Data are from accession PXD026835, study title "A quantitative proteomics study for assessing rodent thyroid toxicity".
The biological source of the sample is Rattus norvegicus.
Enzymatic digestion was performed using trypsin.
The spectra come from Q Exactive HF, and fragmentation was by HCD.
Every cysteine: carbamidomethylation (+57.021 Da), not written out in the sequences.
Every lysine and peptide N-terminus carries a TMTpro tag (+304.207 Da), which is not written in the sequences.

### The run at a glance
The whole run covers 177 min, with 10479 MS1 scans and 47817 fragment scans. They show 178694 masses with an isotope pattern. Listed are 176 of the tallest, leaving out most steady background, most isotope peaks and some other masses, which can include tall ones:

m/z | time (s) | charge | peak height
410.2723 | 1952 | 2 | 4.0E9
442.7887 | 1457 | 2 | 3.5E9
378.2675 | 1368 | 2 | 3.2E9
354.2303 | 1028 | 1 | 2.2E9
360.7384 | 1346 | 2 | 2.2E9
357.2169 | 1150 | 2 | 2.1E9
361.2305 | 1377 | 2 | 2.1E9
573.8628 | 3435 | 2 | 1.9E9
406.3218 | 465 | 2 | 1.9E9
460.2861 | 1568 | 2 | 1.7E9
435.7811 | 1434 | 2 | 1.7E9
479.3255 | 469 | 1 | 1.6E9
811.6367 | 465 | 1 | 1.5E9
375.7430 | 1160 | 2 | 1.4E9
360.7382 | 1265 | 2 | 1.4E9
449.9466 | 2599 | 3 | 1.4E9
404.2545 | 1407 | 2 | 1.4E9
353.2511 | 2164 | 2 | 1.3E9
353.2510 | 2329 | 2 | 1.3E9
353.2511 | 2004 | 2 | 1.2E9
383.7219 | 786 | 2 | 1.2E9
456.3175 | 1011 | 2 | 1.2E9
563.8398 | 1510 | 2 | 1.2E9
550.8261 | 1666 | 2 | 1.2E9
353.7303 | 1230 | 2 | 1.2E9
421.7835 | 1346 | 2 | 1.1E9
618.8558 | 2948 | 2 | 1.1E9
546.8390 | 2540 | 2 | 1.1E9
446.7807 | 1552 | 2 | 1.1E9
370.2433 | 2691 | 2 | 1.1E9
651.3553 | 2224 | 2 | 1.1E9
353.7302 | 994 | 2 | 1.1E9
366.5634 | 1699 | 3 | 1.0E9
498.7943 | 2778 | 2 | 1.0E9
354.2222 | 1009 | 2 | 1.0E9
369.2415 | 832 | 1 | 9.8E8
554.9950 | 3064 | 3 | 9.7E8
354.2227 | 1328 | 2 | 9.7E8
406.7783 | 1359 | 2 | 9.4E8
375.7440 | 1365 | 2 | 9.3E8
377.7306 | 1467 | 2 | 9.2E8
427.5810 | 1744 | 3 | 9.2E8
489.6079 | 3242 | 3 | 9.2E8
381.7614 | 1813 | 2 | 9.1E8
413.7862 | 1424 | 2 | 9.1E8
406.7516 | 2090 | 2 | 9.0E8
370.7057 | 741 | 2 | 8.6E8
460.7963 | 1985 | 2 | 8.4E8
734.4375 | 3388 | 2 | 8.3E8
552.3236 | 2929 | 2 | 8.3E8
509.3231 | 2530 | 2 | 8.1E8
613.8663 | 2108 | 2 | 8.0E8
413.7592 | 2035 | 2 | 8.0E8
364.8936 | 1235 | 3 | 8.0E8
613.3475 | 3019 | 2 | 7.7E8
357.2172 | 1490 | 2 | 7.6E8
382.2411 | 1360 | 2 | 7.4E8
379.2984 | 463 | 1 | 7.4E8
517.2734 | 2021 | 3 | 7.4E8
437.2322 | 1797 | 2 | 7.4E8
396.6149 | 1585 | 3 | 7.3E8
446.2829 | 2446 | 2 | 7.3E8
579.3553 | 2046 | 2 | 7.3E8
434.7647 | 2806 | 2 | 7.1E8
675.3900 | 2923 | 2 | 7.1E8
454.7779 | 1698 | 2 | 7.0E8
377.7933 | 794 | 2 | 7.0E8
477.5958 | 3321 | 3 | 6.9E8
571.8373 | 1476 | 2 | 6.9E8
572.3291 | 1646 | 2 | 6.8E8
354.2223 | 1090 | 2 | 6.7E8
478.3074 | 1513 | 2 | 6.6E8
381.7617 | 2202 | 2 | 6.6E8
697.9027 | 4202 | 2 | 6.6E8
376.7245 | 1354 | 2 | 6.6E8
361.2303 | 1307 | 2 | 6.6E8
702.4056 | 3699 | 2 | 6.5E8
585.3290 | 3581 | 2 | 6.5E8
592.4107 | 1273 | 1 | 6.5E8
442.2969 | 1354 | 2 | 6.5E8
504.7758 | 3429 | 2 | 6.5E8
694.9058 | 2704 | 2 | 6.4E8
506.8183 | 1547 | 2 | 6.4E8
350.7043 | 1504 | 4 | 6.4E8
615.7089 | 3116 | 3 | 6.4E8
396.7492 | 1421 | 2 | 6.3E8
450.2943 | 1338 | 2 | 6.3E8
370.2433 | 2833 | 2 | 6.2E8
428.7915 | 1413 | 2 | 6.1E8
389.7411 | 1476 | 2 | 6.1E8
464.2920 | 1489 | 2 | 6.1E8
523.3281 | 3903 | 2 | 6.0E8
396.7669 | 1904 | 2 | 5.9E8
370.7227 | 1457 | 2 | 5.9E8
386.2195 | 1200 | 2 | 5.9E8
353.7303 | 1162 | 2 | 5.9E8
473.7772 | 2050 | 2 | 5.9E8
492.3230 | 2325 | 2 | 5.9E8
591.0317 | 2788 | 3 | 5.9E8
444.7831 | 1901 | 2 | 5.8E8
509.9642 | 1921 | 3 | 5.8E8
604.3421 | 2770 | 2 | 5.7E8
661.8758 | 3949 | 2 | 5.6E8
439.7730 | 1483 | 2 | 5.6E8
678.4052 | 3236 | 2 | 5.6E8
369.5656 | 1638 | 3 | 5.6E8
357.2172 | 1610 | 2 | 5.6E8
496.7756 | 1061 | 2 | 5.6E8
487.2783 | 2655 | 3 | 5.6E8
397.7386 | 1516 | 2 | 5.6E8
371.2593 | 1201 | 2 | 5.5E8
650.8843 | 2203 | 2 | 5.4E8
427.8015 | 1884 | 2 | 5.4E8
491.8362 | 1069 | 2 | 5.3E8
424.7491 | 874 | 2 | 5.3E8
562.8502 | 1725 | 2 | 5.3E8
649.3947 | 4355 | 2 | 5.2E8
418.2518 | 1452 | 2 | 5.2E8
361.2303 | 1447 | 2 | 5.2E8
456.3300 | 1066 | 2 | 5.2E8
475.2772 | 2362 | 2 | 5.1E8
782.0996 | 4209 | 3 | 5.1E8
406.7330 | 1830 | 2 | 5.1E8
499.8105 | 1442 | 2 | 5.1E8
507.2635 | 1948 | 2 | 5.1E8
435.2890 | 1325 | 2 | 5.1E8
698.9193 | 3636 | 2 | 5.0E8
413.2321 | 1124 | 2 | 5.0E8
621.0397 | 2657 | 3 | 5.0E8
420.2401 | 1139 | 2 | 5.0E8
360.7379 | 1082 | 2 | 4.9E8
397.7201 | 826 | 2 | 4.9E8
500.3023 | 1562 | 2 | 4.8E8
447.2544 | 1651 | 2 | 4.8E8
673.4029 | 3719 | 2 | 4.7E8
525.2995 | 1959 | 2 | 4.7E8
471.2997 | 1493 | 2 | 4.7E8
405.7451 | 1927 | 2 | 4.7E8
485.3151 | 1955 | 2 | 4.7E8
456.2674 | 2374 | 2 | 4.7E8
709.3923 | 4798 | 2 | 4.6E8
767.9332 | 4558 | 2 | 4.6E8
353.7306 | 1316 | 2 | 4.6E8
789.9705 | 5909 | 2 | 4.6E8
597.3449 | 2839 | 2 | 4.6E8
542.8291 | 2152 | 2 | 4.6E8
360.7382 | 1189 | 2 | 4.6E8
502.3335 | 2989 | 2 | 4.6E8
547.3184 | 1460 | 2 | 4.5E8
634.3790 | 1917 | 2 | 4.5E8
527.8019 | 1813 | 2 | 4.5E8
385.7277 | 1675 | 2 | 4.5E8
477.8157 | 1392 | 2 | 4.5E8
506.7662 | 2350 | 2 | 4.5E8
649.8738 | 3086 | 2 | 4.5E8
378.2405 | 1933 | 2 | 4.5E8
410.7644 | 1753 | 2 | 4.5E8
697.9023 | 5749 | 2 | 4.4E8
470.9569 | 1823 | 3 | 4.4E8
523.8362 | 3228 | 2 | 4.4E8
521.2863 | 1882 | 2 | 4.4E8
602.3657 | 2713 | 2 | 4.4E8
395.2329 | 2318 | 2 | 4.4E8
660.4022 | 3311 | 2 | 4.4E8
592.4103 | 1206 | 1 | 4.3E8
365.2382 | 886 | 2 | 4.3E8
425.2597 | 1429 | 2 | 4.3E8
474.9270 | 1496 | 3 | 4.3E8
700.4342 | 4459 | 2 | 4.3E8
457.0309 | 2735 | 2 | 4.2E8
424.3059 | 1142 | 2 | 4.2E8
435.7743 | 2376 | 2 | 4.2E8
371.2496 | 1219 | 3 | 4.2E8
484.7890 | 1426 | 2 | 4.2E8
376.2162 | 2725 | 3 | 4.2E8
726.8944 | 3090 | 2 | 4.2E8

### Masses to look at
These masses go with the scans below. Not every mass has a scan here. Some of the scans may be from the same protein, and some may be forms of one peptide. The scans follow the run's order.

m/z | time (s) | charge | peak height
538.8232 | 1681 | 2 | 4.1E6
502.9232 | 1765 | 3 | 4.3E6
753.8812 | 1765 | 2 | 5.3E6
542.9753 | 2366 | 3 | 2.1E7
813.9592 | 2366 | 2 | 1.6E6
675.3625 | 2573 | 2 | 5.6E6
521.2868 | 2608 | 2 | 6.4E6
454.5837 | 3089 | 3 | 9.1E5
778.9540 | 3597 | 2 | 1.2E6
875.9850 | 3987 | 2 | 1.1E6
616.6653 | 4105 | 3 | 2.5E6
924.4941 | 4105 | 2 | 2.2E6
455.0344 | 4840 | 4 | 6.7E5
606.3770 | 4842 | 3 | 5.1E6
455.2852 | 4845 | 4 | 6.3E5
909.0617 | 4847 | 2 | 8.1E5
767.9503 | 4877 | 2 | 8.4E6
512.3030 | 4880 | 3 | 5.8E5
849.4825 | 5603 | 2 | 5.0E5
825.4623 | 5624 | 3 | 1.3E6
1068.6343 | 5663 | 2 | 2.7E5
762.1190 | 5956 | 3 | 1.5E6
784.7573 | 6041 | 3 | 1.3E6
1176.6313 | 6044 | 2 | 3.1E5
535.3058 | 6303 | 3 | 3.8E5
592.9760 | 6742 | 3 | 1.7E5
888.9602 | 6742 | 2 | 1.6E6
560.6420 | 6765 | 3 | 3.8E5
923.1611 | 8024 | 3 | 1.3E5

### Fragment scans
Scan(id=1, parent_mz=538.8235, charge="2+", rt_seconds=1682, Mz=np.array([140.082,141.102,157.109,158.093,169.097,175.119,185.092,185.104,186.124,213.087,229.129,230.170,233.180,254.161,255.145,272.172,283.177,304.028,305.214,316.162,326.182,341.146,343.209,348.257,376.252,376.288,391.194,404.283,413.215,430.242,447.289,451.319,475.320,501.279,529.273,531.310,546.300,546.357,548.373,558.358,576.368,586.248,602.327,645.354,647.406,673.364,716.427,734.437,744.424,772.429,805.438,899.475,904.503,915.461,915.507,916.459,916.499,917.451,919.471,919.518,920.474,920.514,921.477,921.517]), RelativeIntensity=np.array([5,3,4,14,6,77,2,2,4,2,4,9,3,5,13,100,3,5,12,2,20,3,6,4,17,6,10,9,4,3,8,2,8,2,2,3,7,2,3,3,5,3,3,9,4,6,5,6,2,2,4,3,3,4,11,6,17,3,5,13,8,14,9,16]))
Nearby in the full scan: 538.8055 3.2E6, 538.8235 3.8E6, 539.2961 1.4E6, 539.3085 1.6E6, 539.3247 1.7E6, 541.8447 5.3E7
What it could be:
* AGTLSPAR, about even
* TGALSAPR, less likely
Annotated peaks (first sequence): y1-H2O at 157.109; y1-NH3 at 158.093; y1 at 175.119; y2-NH3 at 229.129; intact tag at 305.214; y3-NH3 at 326.182; y3 at 343.209; a1 at 348.257; b1 at 376.252; y4-NH3 at 413.215; y4 at 430.242; b4 at 647.406; b5-H2O at 716.427; b5 at 734.437

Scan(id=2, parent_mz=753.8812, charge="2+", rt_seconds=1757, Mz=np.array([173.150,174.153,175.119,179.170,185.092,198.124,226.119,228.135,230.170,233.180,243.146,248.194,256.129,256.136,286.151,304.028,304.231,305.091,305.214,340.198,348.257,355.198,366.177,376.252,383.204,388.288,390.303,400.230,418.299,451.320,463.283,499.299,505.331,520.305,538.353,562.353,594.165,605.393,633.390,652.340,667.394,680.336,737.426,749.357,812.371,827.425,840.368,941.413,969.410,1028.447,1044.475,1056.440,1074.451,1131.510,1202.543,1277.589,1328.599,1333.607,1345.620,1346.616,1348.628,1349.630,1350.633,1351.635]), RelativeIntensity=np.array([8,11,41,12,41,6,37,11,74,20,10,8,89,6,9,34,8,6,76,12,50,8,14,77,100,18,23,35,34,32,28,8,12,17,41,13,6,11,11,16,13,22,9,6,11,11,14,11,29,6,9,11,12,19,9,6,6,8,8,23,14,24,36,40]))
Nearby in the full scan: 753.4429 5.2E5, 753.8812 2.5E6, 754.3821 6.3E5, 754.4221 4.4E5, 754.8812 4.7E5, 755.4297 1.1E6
What it could be:
* ASGCCESK, almost certain
Annotated peaks: internal SGC at 305.091; intact tag at 305.214; a1 at 348.257; b1 at 376.252; y1 at 451.320; b2 at 463.283; b3 at 520.305; y2 at 538.353; a4 at 652.340; y3 at 667.394; b4 at 680.336; a5 at 812.371; y4 at 827.425; b5 at 840.368; a6 at 941.413; b6 at 969.410; a7 at 1028.447; y6 at 1044.475; b7 at 1056.440; y7 at 1131.510

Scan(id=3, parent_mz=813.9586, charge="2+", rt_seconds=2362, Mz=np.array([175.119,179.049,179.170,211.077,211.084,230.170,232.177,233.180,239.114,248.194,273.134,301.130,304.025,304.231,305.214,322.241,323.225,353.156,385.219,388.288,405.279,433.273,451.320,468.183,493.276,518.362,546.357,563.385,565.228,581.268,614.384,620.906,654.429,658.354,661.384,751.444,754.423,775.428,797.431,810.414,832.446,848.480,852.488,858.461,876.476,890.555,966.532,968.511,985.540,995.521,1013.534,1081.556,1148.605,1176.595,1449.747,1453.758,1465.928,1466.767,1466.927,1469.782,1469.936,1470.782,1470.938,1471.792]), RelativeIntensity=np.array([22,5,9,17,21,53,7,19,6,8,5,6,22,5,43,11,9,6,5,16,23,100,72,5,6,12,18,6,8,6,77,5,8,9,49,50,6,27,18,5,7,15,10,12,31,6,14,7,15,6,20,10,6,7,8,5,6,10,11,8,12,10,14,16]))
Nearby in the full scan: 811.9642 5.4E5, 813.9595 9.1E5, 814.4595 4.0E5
What it could be:
* QIDNTHYK, almost certain
Annotated peaks: internal TH at 239.114; internal HY-CO at 273.134; internal HY at 301.130; intact tag at 305.214; internal NTH at 353.156; a1 at 405.279; b1 at 433.273; y1 at 451.320; internal DNTH at 468.183; a2 at 518.362; b2 at 546.357; y2 at 614.384; b3 at 661.384; y3 at 751.444; b4 at 775.428; a5 at 848.480; y4 at 852.488; b5-H2O at 858.461; b5 at 876.476; y5 at 966.532; a6 at 985.540; b6-H2O at 995.521; b6 at 1013.534; y6 at 1081.556; a7 at 1148.605; b7 at 1176.595

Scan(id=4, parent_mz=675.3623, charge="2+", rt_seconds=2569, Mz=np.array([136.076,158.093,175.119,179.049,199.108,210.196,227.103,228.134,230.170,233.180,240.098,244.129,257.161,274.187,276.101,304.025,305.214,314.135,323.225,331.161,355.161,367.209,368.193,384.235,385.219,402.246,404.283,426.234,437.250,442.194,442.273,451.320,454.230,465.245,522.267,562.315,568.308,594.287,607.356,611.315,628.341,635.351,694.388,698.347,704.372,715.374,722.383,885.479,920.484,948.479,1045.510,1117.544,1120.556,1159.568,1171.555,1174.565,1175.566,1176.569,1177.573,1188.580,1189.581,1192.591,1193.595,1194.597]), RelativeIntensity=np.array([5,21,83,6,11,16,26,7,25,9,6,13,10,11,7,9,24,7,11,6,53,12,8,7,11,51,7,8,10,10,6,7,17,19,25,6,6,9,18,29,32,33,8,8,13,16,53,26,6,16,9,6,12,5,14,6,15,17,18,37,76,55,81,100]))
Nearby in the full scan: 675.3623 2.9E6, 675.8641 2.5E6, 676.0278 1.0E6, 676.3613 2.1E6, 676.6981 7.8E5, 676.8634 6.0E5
What it could be:
* CGLSPEQVR, almost certain
Annotated peaks: y1-NH3 at 158.093; y1 at 175.119; y2-NH3 at 257.161; y2 at 274.187; intact tag at 305.214; internal SPE at 314.135; internal PEQ at 355.161; y3-H2O at 384.235; y3-NH3 at 385.219; y3 at 402.246; a1 at 437.250; internal SPEQ at 442.194; internal PEQV at 454.230; b1 at 465.245; b2 at 522.267; a3 at 607.356; y5-NH3 at 611.315; y5 at 628.341; b3 at 635.351; a4 at 694.388; y6-NH3 at 698.347; b4-H2O at 704.372; y6 at 715.374; b4 at 722.383; y8 at 885.479; a6 at 920.484; b6 at 948.479

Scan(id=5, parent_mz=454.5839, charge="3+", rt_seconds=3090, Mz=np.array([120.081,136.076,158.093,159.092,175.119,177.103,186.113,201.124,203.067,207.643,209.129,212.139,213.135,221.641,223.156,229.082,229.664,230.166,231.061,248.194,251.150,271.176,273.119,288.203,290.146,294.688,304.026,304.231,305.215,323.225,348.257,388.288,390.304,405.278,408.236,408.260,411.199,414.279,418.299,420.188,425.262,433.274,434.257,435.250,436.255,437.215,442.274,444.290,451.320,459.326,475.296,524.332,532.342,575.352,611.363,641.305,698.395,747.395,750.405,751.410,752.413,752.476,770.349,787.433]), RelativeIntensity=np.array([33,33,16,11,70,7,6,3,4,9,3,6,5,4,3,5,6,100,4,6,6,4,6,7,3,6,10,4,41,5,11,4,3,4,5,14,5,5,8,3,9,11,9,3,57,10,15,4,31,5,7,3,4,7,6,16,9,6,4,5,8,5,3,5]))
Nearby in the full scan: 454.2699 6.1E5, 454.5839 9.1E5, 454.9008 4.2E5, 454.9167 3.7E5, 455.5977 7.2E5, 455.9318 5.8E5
What it could be:
* MPMSSVHLR, almost certain
Annotated peaks: y1-NH3 at 158.093; y1 at 175.119; y3(2+) at 213.135; y2-NH3 at 271.176; y2 at 288.203; intact tag at 305.215; y3-NH3 at 408.236; a1 at 408.260; internal SSVH at 411.199; y3 at 425.262; b1 at 436.255; y4 at 524.332; y5 at 611.363; y6 at 698.395

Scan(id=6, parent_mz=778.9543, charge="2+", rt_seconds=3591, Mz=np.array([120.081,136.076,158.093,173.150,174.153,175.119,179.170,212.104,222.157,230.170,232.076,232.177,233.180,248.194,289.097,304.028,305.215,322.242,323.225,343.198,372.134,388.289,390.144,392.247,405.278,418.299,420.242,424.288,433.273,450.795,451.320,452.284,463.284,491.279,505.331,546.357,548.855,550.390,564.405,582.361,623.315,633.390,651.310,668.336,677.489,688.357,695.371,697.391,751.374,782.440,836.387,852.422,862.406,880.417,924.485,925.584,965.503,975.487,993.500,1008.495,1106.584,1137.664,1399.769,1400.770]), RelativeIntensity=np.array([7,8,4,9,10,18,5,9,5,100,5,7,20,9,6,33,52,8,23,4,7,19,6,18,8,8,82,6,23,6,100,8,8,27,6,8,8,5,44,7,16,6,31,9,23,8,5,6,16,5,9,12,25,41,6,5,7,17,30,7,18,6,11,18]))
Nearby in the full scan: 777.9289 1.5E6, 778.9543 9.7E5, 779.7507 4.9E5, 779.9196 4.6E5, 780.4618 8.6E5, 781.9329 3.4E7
What it could be:
* DACQTLLK, almost certain
Annotated peaks: internal AC at 232.076; internal CQ at 289.097; intact tag at 305.215; internal QTL at 343.198; internal CQT-H2O at 372.134; internal CQT at 390.144; a1 at 392.247; b1 at 420.242; y1 at 451.320; a2 at 463.284; b2 at 491.279; y2 at 564.405; a3 at 623.315; b3 at 651.310; y3 at 677.489; a5 at 852.422; b5-H2O at 862.406; b5 at 880.417; a6 at 965.503; b6-H2O at 975.487; b6 at 993.500; b7 at 1106.584; y7 at 1137.664

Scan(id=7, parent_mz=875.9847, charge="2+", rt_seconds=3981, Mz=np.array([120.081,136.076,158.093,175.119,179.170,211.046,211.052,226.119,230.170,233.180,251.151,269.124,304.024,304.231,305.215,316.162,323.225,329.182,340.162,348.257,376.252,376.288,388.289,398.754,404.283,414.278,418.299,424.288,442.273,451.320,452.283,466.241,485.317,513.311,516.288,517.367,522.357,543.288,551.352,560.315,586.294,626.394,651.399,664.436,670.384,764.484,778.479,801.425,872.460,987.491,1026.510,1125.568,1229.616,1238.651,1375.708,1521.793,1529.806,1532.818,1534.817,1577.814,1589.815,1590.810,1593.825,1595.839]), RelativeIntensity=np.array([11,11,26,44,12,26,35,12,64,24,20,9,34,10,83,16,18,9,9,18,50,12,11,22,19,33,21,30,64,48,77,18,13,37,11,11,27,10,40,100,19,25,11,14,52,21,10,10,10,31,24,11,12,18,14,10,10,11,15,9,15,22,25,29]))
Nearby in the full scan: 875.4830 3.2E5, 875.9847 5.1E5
What it could be:
* HLDMADLEAK, almost certain
Annotated peaks: intact tag at 305.215; a1 at 414.278; b1 at 442.273; y1 at 451.320; y2 at 522.357; y3 at 651.399; b3 at 670.384; y4 at 764.484; b4 at 801.425; b5 at 872.460; b6 at 987.491; b8 at 1229.616

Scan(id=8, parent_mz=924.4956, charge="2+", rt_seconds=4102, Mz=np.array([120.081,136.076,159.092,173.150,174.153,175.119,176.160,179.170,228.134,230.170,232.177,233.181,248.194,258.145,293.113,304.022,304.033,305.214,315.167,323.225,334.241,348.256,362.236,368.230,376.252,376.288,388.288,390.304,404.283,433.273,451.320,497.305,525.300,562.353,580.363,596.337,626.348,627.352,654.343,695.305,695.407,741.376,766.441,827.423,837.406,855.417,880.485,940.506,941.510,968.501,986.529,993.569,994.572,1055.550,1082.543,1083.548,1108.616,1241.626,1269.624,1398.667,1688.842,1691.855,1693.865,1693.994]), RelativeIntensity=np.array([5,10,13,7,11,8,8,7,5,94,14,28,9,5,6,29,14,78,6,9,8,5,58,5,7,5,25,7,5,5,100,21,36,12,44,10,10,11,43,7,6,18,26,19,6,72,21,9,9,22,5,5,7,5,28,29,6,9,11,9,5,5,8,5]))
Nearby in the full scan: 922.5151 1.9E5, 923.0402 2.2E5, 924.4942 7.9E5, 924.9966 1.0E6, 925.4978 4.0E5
What it could be:
* GYESNINWEK, almost certain
Annotated peaks: imm. Y at 136.076; imm. W at 159.092; internal NI at 228.134; internal YE at 293.113; intact tag at 305.214; internal SNI at 315.167; a1 at 334.241; b1 at 362.236; y1 at 451.320; a2 at 497.305; b2 at 525.300; y2-H2O at 562.353; y2 at 580.363; a3 at 626.348; b3 at 654.343; b4 at 741.376; y3 at 766.441; a5 at 827.423; b5-H2O at 837.406; b5 at 855.417; y4 at 880.485; a6 at 940.506; a6 M+1 at 941.510; b6 at 968.501; y5 at 993.569; b7 at 1082.543; b7 M+1 at 1083.548

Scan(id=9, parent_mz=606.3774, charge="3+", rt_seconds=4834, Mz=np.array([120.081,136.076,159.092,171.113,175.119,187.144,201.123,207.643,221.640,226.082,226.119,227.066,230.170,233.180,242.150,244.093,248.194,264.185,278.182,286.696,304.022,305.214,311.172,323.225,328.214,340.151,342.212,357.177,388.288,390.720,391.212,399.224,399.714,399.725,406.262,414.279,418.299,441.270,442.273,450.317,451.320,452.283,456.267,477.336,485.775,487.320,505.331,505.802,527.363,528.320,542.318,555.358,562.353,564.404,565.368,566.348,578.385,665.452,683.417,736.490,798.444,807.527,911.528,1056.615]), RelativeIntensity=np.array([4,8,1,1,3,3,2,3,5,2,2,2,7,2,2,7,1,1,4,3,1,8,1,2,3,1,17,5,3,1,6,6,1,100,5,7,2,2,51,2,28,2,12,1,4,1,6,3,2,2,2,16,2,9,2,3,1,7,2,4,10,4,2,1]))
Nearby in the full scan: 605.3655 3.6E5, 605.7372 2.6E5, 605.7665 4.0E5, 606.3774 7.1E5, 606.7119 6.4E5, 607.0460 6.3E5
What it could be:
* HIQDIVAATLK, almost certain
Annotated peaks: internal VA at 171.113; b1(2+) at 221.640; internal IQ at 242.150; internal QD at 244.093; b2(2+) at 278.182; intact tag at 305.214; b3(2+) at 342.212; internal IQD at 357.177; b4-H2O(2+) at 390.720; b4-NH3(2+) at 391.212; internal DIVA at 399.224; b4(2+) at 399.725; a1 at 414.279; b1 at 442.273; y1 at 451.320; b5(2+) at 456.267; b6(2+) at 505.802; a2 at 527.363; b2 at 555.358; y2 at 564.404; y3 at 665.452; b3 at 683.417; y4 at 736.490; b4 at 798.444; y5 at 807.527; b5 at 911.528

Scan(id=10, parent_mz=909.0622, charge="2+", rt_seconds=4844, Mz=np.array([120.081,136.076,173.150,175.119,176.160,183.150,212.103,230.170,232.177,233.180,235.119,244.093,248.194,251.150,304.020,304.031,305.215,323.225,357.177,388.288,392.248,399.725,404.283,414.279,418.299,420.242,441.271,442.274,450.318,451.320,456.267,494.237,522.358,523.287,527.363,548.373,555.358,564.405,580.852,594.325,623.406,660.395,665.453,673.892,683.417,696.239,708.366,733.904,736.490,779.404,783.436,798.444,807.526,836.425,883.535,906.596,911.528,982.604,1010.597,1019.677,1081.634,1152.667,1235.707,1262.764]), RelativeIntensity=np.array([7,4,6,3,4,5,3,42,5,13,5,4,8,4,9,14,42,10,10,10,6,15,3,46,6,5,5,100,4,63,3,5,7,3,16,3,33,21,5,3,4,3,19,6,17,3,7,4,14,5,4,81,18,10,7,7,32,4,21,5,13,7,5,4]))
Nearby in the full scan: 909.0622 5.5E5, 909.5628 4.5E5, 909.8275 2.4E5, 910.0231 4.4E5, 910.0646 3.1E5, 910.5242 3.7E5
The same neutral mass as scan 9, in a different charge state and at about the same time. Shared peaks include scan 9's b4, b5, b5(2+), y1, y2, y3, y4 and y5.
What it could be:
* HIQDIVAATLK, almost certain
Annotated peaks: internal QD at 244.093; intact tag at 305.215; internal IQD at 357.177; a1 at 414.279; b1 at 442.274; y1 at 451.320; b5(2+) at 456.267; a2 at 527.363; b2 at 555.358; y2 at 564.405; y3 at 665.453; b3 at 683.417; y4 at 736.490; b4 at 798.444; y5 at 807.526; a5 at 883.535; y6 at 906.596; b5 at 911.528; a6 at 982.604; b6 at 1010.597; y7 at 1019.677; b7 at 1081.634; b8 at 1152.667; b9-H2O at 1235.707; y9 at 1262.764

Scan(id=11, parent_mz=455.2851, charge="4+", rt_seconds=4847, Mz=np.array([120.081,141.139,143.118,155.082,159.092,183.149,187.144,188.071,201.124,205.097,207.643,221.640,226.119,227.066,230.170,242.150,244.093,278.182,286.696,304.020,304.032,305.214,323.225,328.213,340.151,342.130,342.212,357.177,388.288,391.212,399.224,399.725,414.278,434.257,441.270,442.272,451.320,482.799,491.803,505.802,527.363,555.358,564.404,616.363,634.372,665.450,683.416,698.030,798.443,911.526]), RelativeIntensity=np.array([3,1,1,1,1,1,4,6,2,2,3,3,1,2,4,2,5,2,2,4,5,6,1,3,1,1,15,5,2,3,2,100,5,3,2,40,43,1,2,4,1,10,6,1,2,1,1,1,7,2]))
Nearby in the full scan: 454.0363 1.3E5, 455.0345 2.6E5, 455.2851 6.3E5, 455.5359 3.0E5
What it could be:
* HIQDIVAATLK with an M+1 precursor, almost certain
Annotated peaks: b1(2+) at 221.640; internal IQ at 242.150; internal QD at 244.093; b2(2+) at 278.182; intact tag at 305.214; b3(2+) at 342.212; internal IQD at 357.177; b4-NH3(2+) at 391.212; internal DIVA at 399.224; b4(2+) at 399.725; a1 at 414.278; b1 at 442.272; y1 at 451.320; b6(2+) at 505.802; a2 at 527.363; b2 at 555.358; y2 at 564.404; y3 at 665.450; b3 at 683.416; b4 at 798.443; b5 at 911.526

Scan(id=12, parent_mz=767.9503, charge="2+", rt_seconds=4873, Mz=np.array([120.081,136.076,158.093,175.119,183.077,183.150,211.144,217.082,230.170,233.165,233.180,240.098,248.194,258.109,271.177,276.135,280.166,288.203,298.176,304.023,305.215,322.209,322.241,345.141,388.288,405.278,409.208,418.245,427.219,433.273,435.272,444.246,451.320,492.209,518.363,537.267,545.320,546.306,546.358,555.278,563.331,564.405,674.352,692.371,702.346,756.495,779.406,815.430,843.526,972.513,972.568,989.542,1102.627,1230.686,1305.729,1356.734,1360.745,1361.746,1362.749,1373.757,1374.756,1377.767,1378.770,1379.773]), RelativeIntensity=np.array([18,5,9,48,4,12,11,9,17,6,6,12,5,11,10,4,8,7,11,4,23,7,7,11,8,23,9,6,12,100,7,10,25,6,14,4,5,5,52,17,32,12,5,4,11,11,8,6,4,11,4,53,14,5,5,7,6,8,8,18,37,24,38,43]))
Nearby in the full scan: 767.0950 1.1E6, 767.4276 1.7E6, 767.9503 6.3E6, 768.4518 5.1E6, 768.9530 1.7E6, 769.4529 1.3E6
What it could be:
* QIPLSEQFLR, almost certain
Annotated peaks: imm. F at 120.081; y1-NH3 at 158.093; y1 at 175.119; internal IP-CO at 183.150; internal IP at 211.144; internal SE at 217.082; internal EQ-H2O at 240.098; internal EQ at 258.109; y2-NH3 at 271.177; internal QF at 276.135; internal PLS-H2O at 280.166; y2 at 288.203; internal PLS at 298.176; intact tag at 305.215; internal SEQ at 345.141; a1 at 405.278; y3-NH3 at 418.245; internal PLSE at 427.219; b1 at 433.273; y3 at 435.272; internal SEQF at 492.209; a2 at 518.363; y4-H2O at 545.320; y4-NH3 at 546.306; b2 at 546.358; internal PLSEQ at 555.278; y4 at 563.331; y5 at 692.371; internal PLSEQF at 702.346; b4 at 756.495; y6 at 779.406; b5 at 843.526; y8-NH3 at 972.513; b6 at 972.568; y8 at 989.542; y9 at 1102.627

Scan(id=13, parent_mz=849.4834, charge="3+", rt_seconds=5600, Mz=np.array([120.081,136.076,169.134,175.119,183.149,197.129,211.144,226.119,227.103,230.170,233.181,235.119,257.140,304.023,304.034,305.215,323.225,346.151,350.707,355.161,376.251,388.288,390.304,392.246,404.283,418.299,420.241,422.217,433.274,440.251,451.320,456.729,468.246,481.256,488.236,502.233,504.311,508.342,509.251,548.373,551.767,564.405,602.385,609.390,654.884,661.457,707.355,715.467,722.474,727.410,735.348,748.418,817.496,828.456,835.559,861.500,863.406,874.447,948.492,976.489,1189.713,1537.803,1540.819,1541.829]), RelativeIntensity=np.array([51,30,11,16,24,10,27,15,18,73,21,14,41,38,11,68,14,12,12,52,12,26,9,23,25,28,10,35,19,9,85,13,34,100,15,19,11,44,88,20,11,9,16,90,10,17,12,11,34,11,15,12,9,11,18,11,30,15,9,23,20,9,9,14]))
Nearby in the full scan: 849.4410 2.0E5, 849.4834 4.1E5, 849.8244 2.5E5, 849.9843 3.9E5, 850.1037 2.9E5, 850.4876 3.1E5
What it could be: unknown

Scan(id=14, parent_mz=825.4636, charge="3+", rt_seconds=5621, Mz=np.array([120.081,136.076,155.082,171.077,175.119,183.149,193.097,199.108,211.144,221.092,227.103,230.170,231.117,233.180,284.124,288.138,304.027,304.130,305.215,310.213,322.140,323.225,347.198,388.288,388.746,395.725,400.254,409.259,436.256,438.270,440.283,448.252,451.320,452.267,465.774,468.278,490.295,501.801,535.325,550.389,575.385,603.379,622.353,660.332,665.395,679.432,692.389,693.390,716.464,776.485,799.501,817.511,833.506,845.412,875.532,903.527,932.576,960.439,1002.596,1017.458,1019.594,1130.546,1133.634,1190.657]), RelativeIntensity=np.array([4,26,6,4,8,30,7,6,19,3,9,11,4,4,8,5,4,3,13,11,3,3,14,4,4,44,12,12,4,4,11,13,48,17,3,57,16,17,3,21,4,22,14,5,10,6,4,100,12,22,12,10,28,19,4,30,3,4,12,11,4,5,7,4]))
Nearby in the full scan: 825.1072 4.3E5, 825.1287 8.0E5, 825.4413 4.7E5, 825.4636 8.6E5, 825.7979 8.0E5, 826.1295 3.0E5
What it could be:
* YPGAPIVMGYTSVGPEVK with an M+1 precursor, almost certain
Annotated peaks: imm. Y at 136.076; internal PG at 155.082; internal PI-CO at 183.149; internal GY-CO at 193.097; internal PE-CO at 199.108; internal PI at 211.144; internal GY at 221.092; internal PE at 227.103; internal VM at 231.117; internal GPE at 284.124; internal VMG at 288.138; internal GYT-H2O at 304.130; intact tag at 305.215; internal PIV at 310.213; internal GYT at 322.140; y4(2+) at 388.746; internal PGAPI at 436.256; a1 at 440.283; y1 at 451.320; b1 at 468.278; internal PGAPIV at 535.325; y2 at 550.389; b3 at 622.353; a4 at 665.395; y3 at 679.432; b4 at 693.390; y4 at 776.485; y5 at 833.506; a6 at 875.532; b6 at 903.527; y6 at 932.576; b7 at 1002.596; b8 at 1133.634; b9 at 1190.657

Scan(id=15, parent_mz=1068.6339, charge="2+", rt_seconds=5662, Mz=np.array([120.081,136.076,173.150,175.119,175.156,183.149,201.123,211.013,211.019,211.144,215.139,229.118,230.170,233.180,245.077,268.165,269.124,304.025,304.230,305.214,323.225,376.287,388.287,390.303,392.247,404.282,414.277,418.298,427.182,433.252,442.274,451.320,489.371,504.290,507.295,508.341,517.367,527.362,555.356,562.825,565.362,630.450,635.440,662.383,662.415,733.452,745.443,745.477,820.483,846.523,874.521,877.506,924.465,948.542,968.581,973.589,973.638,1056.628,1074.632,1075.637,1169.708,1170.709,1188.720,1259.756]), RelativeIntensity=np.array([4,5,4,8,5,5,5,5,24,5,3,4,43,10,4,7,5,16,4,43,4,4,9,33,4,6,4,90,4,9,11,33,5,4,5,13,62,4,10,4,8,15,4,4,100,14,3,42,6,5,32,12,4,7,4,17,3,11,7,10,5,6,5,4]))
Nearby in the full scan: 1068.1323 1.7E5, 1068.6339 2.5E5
What it could be:
* LVLDEVTLAGSAPGGK with an M+1 precursor, almost certain
Annotated peaks: internal VT at 201.123; internal TL at 215.139; internal LD at 229.118; internal DE at 245.077; intact tag at 305.214; a1 at 390.303; b1 at 418.298; y1 at 451.320; a2 at 489.371; y2 at 508.341; b2 at 517.367; y3 at 565.362; b3 at 630.450; y4 at 662.415; y5 at 733.452; b4 at 745.477; y6 at 820.483; a5 at 846.523; b5 at 874.521; y7 at 877.506; y8 at 948.542; b6 at 973.589; b7-H2O at 1056.628; b7 at 1074.632; b7 M+1 at 1075.637; b8-H2O at 1169.708; b8-H2O M+1 at 1170.709

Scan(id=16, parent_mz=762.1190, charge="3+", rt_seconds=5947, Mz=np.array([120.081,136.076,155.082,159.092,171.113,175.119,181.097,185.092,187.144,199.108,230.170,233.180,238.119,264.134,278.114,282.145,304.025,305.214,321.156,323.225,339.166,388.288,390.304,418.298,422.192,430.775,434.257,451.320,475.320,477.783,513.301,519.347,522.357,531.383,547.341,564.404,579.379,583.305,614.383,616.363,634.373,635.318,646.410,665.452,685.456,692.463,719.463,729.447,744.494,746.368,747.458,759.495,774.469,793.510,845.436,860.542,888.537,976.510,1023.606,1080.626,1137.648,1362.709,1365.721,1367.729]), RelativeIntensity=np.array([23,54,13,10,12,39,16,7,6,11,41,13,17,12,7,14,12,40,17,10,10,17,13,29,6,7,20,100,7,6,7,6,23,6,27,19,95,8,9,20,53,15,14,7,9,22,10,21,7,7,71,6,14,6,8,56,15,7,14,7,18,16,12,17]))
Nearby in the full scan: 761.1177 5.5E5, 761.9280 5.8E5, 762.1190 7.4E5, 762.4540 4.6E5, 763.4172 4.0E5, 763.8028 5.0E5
What it could be:
* ELSILYGGVGPTTIGAK, almost certain
Annotated peaks: imm. Y at 136.076; internal GP at 155.082; internal IG at 171.113; internal PT-H2O at 181.097; internal PT at 199.108; internal YGG at 278.114; intact tag at 305.214; b1 at 434.257; y1 at 451.320; a2 at 519.347; y2 at 522.357; b2 at 547.341; y3 at 579.379; b3-H2O at 616.363; b3 at 634.373; y4 at 692.463; a4 at 719.463; b4-H2O at 729.447; b4 at 747.458; y5 at 793.510; b5 at 860.542; b6 at 1023.606; b7 at 1080.626; b8 at 1137.648

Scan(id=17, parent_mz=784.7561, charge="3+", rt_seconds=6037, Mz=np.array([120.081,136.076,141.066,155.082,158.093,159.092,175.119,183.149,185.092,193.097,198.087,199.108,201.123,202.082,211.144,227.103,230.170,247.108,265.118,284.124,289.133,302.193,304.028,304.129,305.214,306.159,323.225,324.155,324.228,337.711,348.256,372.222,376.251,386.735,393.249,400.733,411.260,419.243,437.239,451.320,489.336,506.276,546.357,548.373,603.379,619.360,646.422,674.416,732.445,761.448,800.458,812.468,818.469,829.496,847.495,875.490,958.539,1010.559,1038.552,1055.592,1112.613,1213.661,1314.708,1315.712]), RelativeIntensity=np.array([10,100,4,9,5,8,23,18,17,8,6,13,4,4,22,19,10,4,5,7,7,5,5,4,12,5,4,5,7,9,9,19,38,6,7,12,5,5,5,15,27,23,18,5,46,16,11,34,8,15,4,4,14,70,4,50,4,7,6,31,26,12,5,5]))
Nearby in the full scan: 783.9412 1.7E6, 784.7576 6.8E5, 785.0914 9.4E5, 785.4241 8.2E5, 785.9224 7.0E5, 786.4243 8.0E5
What it could be:
* ALGGASGGYTTGPEPLISLMR, almost certain
Annotated peaks: imm. Y at 136.076; internal GP at 155.082; y1-NH3 at 158.093; y1 at 175.119; internal PL-CO at 183.149; internal PE-CO at 199.108; internal IS at 201.123; internal SGG at 202.082; internal PL at 211.144; internal PE at 227.103; internal YT-H2O at 247.108; internal YT at 265.118; internal GPE at 284.124; y2-NH3 at 289.133; intact tag at 305.214; y2 at 306.159; internal PEP at 324.155; internal PLI at 324.228; a1 at 348.256; b1 at 376.251; internal PLIS at 411.260; y3 at 419.243; internal PEPL at 437.239; b2 at 489.336; y4 at 506.276; b3 at 546.357; b4 at 603.379; y5 at 619.360; a5 at 646.422; b5 at 674.416; y6 at 732.445; b6 at 761.448; b7-H2O at 800.458; y7-NH3 at 812.468; b7 at 818.469; y7 at 829.496; a8 at 847.495; b8 at 875.490; y8 at 958.539; a9 at 1010.559; b9 at 1038.552; y9 at 1055.592; y10 at 1112.613; y11 at 1213.661; y12 at 1314.708; y12 M+1 at 1315.712

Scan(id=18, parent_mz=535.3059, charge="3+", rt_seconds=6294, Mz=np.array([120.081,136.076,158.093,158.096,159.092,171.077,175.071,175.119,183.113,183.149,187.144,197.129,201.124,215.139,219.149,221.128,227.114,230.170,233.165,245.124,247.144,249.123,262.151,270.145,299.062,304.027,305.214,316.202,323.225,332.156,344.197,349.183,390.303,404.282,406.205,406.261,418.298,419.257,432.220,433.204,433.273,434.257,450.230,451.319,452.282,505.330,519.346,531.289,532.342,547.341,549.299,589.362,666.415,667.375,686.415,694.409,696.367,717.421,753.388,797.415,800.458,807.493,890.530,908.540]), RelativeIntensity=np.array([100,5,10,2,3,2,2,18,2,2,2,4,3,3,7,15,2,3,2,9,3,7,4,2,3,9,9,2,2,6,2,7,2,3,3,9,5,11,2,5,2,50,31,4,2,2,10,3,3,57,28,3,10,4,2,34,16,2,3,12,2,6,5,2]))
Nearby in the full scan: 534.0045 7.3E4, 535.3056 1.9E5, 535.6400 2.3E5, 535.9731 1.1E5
What it could be:
* ELFLTFVTSSR, almost certain
Annotated peaks: imm. F at 120.081; y1-NH3 at 158.093; internal SS at 175.071; y1 at 175.119; internal VT-H2O at 183.113; internal LT-CO at 187.144; internal LT-H2O at 197.129; internal VT at 201.124; internal LT at 215.139; internal FV-CO at 219.149; internal TF-CO at 221.128; y2-NH3 at 245.124; internal FV at 247.144; internal TF at 249.123; y2 at 262.151; intact tag at 305.214; y3-NH3 at 332.156; y3 at 349.183; a1 at 406.261; y4-H2O at 432.220; y4-NH3 at 433.204; b1 at 434.257; y4 at 450.230; a2 at 519.346; y5-H2O at 531.289; b2 at 547.341; y5 at 549.299; a3 at 666.415; b3 at 694.409; y6 at 696.367; y7 at 797.415; b4 at 807.493; b5-H2O at 890.530; b5 at 908.540

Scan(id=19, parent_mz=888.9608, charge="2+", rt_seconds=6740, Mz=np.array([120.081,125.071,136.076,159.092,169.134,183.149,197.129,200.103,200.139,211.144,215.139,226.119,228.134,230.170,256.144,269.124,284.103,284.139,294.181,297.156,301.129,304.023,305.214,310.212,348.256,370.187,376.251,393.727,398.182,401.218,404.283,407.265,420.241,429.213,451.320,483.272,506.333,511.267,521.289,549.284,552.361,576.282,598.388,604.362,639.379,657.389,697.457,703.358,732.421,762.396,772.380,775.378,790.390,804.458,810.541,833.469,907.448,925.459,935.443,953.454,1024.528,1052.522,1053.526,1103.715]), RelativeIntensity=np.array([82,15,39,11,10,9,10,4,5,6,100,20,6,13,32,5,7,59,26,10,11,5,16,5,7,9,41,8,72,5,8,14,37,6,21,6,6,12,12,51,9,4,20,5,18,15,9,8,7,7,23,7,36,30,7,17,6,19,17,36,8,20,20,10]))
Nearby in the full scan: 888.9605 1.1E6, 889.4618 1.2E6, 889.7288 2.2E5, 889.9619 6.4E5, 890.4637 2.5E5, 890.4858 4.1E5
What it could be:
* DEPGSYVPWNIPV, almost certain
Annotated peaks: imm. Y at 136.076; imm. W at 159.092; y2-H2O at 197.129; y2 at 215.139; intact tag at 305.214; y3-H2O at 310.212; internal PWN at 398.182; b1 at 420.241; internal PWNI at 511.267; a2 at 521.289; b2 at 549.284; b4 at 703.358; a5 at 762.396; b5-H2O at 772.380; b5 at 790.390; a6 at 925.459; b6-H2O at 935.443; b6 at 953.454; a7 at 1024.528; b7 at 1052.522; b7 M+1 at 1053.526

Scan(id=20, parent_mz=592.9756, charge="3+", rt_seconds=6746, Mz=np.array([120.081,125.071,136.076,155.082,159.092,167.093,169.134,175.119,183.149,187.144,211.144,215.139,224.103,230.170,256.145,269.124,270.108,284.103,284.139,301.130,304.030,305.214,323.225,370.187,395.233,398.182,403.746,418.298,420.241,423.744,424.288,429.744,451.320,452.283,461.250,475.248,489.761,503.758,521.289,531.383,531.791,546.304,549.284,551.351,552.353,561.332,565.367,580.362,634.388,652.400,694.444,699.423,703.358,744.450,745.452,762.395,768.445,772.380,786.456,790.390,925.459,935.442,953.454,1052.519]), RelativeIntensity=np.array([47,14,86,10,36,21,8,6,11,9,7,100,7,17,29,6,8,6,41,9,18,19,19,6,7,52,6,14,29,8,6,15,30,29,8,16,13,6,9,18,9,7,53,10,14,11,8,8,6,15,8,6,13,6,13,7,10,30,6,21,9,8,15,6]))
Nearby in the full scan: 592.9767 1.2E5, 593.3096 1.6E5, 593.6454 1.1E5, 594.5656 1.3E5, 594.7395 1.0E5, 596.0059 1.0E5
The same neutral mass as scan 19, in a different charge state and at about the same time. Recurring here: scan 19's b1, b2, b4, b5, b6, b7 and y2.
What it could be:
* DEPGSYVPWNIPV, almost certain
Annotated peaks: imm. Y at 136.076; imm. W at 159.092; y2 at 215.139; intact tag at 305.214; internal PWN at 398.182; b1 at 420.241; a2 at 521.289; b2 at 549.284; b4 at 703.358; a5 at 762.395; b5-H2O at 772.380; b5 at 790.390; a6 at 925.459; b6-H2O at 935.442; b6 at 953.454; b7 at 1052.519

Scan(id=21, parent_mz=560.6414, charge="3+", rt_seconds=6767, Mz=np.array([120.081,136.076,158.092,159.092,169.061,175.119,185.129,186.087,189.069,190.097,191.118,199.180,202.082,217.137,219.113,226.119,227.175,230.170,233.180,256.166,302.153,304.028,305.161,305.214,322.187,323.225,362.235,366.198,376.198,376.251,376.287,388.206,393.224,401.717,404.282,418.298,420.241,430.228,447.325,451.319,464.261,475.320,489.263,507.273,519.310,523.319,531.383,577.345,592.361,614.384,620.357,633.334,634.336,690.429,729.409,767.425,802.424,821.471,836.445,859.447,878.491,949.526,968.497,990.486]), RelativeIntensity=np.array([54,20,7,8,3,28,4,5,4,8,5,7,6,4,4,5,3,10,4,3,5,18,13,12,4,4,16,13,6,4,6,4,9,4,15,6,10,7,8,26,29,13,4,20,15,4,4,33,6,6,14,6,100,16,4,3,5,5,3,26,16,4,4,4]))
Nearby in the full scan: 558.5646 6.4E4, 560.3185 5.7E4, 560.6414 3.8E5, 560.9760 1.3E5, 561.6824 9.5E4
What it could be:
* VDDPAGMLLAAFR, almost certain
Annotated peaks: imm. F at 120.081; y1-NH3 at 158.092; y1 at 175.119; internal LA at 185.129; internal GM at 189.069; internal AF-CO at 191.118; internal LL-CO at 199.180; internal AF at 219.113; internal PAG at 226.119; internal LL at 227.175; internal LAA at 256.166; internal GML at 302.153; y2-NH3 at 305.161; intact tag at 305.214; y2 at 322.187; y3-NH3 at 376.198; a1 at 376.287; y3 at 393.224; b1 at 404.282; y4 at 464.261; b2 at 519.310; y5 at 577.345; b3 at 634.336; y6 at 690.429; b5 at 802.424; y7 at 821.471; b6 at 859.447; y8 at 878.491; y9 at 949.526; b7 at 990.486

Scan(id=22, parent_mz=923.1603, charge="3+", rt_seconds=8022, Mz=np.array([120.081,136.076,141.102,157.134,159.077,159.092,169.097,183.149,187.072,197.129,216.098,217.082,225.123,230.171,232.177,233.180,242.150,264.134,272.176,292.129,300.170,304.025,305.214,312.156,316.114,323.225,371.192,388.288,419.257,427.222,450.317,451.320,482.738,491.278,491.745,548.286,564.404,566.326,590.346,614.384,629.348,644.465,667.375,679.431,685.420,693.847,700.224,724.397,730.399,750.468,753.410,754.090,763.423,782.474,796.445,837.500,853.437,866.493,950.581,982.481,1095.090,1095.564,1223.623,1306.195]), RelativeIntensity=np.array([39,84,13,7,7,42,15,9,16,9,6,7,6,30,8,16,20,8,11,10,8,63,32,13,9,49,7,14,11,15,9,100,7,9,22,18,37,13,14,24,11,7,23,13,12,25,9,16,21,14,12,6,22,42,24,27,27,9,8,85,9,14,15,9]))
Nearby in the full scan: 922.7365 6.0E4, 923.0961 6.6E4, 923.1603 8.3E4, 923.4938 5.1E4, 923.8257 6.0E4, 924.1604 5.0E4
What it could be: no confident match
A peptide near this m/z would explain some peaks: NFTGEEIQYMLWLSADLK (3+), giving y1 at 451.320; y2 at 564.404; b2 at 566.326; b3 at 667.375; y3 at 679.431; b4 at 724.397; y4 at 750.468; y5 at 837.500; b5 at 853.437; y6 at 950.581; b6 at 982.481; b7 at 1095.564; b8 at 1223.623

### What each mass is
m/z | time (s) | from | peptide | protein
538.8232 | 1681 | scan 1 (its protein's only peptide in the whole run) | AGTLSPAR (only a guess) | Ndc1, if the peptide is right (rests on one peptide)
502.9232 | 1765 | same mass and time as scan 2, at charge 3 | ASGCCESK | Aox1
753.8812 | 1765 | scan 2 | ASGCCESK | Aox1
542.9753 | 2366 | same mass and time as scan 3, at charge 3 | QIDNTHYK | Aox1
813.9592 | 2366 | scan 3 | QIDNTHYK | Aox1
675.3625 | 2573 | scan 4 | CGLSPEQVR | Aox1
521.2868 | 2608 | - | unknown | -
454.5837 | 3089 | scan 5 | MPMSSVHLR | Aox1
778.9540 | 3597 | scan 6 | DACQTLLK | Aox1
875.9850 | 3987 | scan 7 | HLDMADLEAK | Gcat
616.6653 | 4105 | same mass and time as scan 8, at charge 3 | GYESNINWEK | Aox1
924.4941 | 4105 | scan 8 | GYESNINWEK | Aox1
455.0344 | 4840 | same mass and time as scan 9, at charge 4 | HIQDIVAATLK | Aox1
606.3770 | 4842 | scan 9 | HIQDIVAATLK | Aox1
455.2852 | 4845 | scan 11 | HIQDIVAATLK with an M+1 precursor | Aox1
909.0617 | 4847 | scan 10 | HIQDIVAATLK | Aox1
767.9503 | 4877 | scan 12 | QIPLSEQFLR | Aox1
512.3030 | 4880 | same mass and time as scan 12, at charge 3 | QIPLSEQFLR | Aox1
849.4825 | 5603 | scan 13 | unknown | -
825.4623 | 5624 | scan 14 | YPGAPIVMGYTSVGPEVK with an M+1 precursor | Aox1
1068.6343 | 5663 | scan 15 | LVLDEVTLAGSAPGGK with an M+1 precursor | Aox1
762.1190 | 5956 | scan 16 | ELSILYGGVGPTTIGAK | Aox1
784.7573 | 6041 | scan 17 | ALGGASGGYTTGPEPLISLMR | Gcat
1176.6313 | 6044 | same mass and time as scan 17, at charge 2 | ALGGASGGYTTGPEPLISLMR | Gcat
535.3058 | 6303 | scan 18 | ELFLTFVTSSR | Aox1
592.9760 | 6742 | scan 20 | DEPGSYVPWNIPV | Aox1
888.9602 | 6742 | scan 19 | DEPGSYVPWNIPV | Aox1
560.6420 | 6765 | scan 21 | VDDPAGMLLAAFR | Tapbp
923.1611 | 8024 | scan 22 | unknown | -

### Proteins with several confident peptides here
- Scans 2, 3, 4, 5, 6, 8, 9, 10, 11, 12, 14, 15, 16, 18, 19 and 20: 13 peptides of Aldehyde oxidase 1 (Aox1, Q9Z0U5). These scans cover residues 166-173, 258-275, 388-397, 457-473, 495-510, 608-618, 775-785, 938-946, 953-960, 1060-1068, 1096-1103, 1139-1148 and 1321-1333 of its 1333 residues.
- Scans 7 and 17: 2 peptides of Glycine C-acetyltransferase (Gcat, A0ABK0M2J0). These scans cover residues 175-184 and 263-283 of its 420 residues.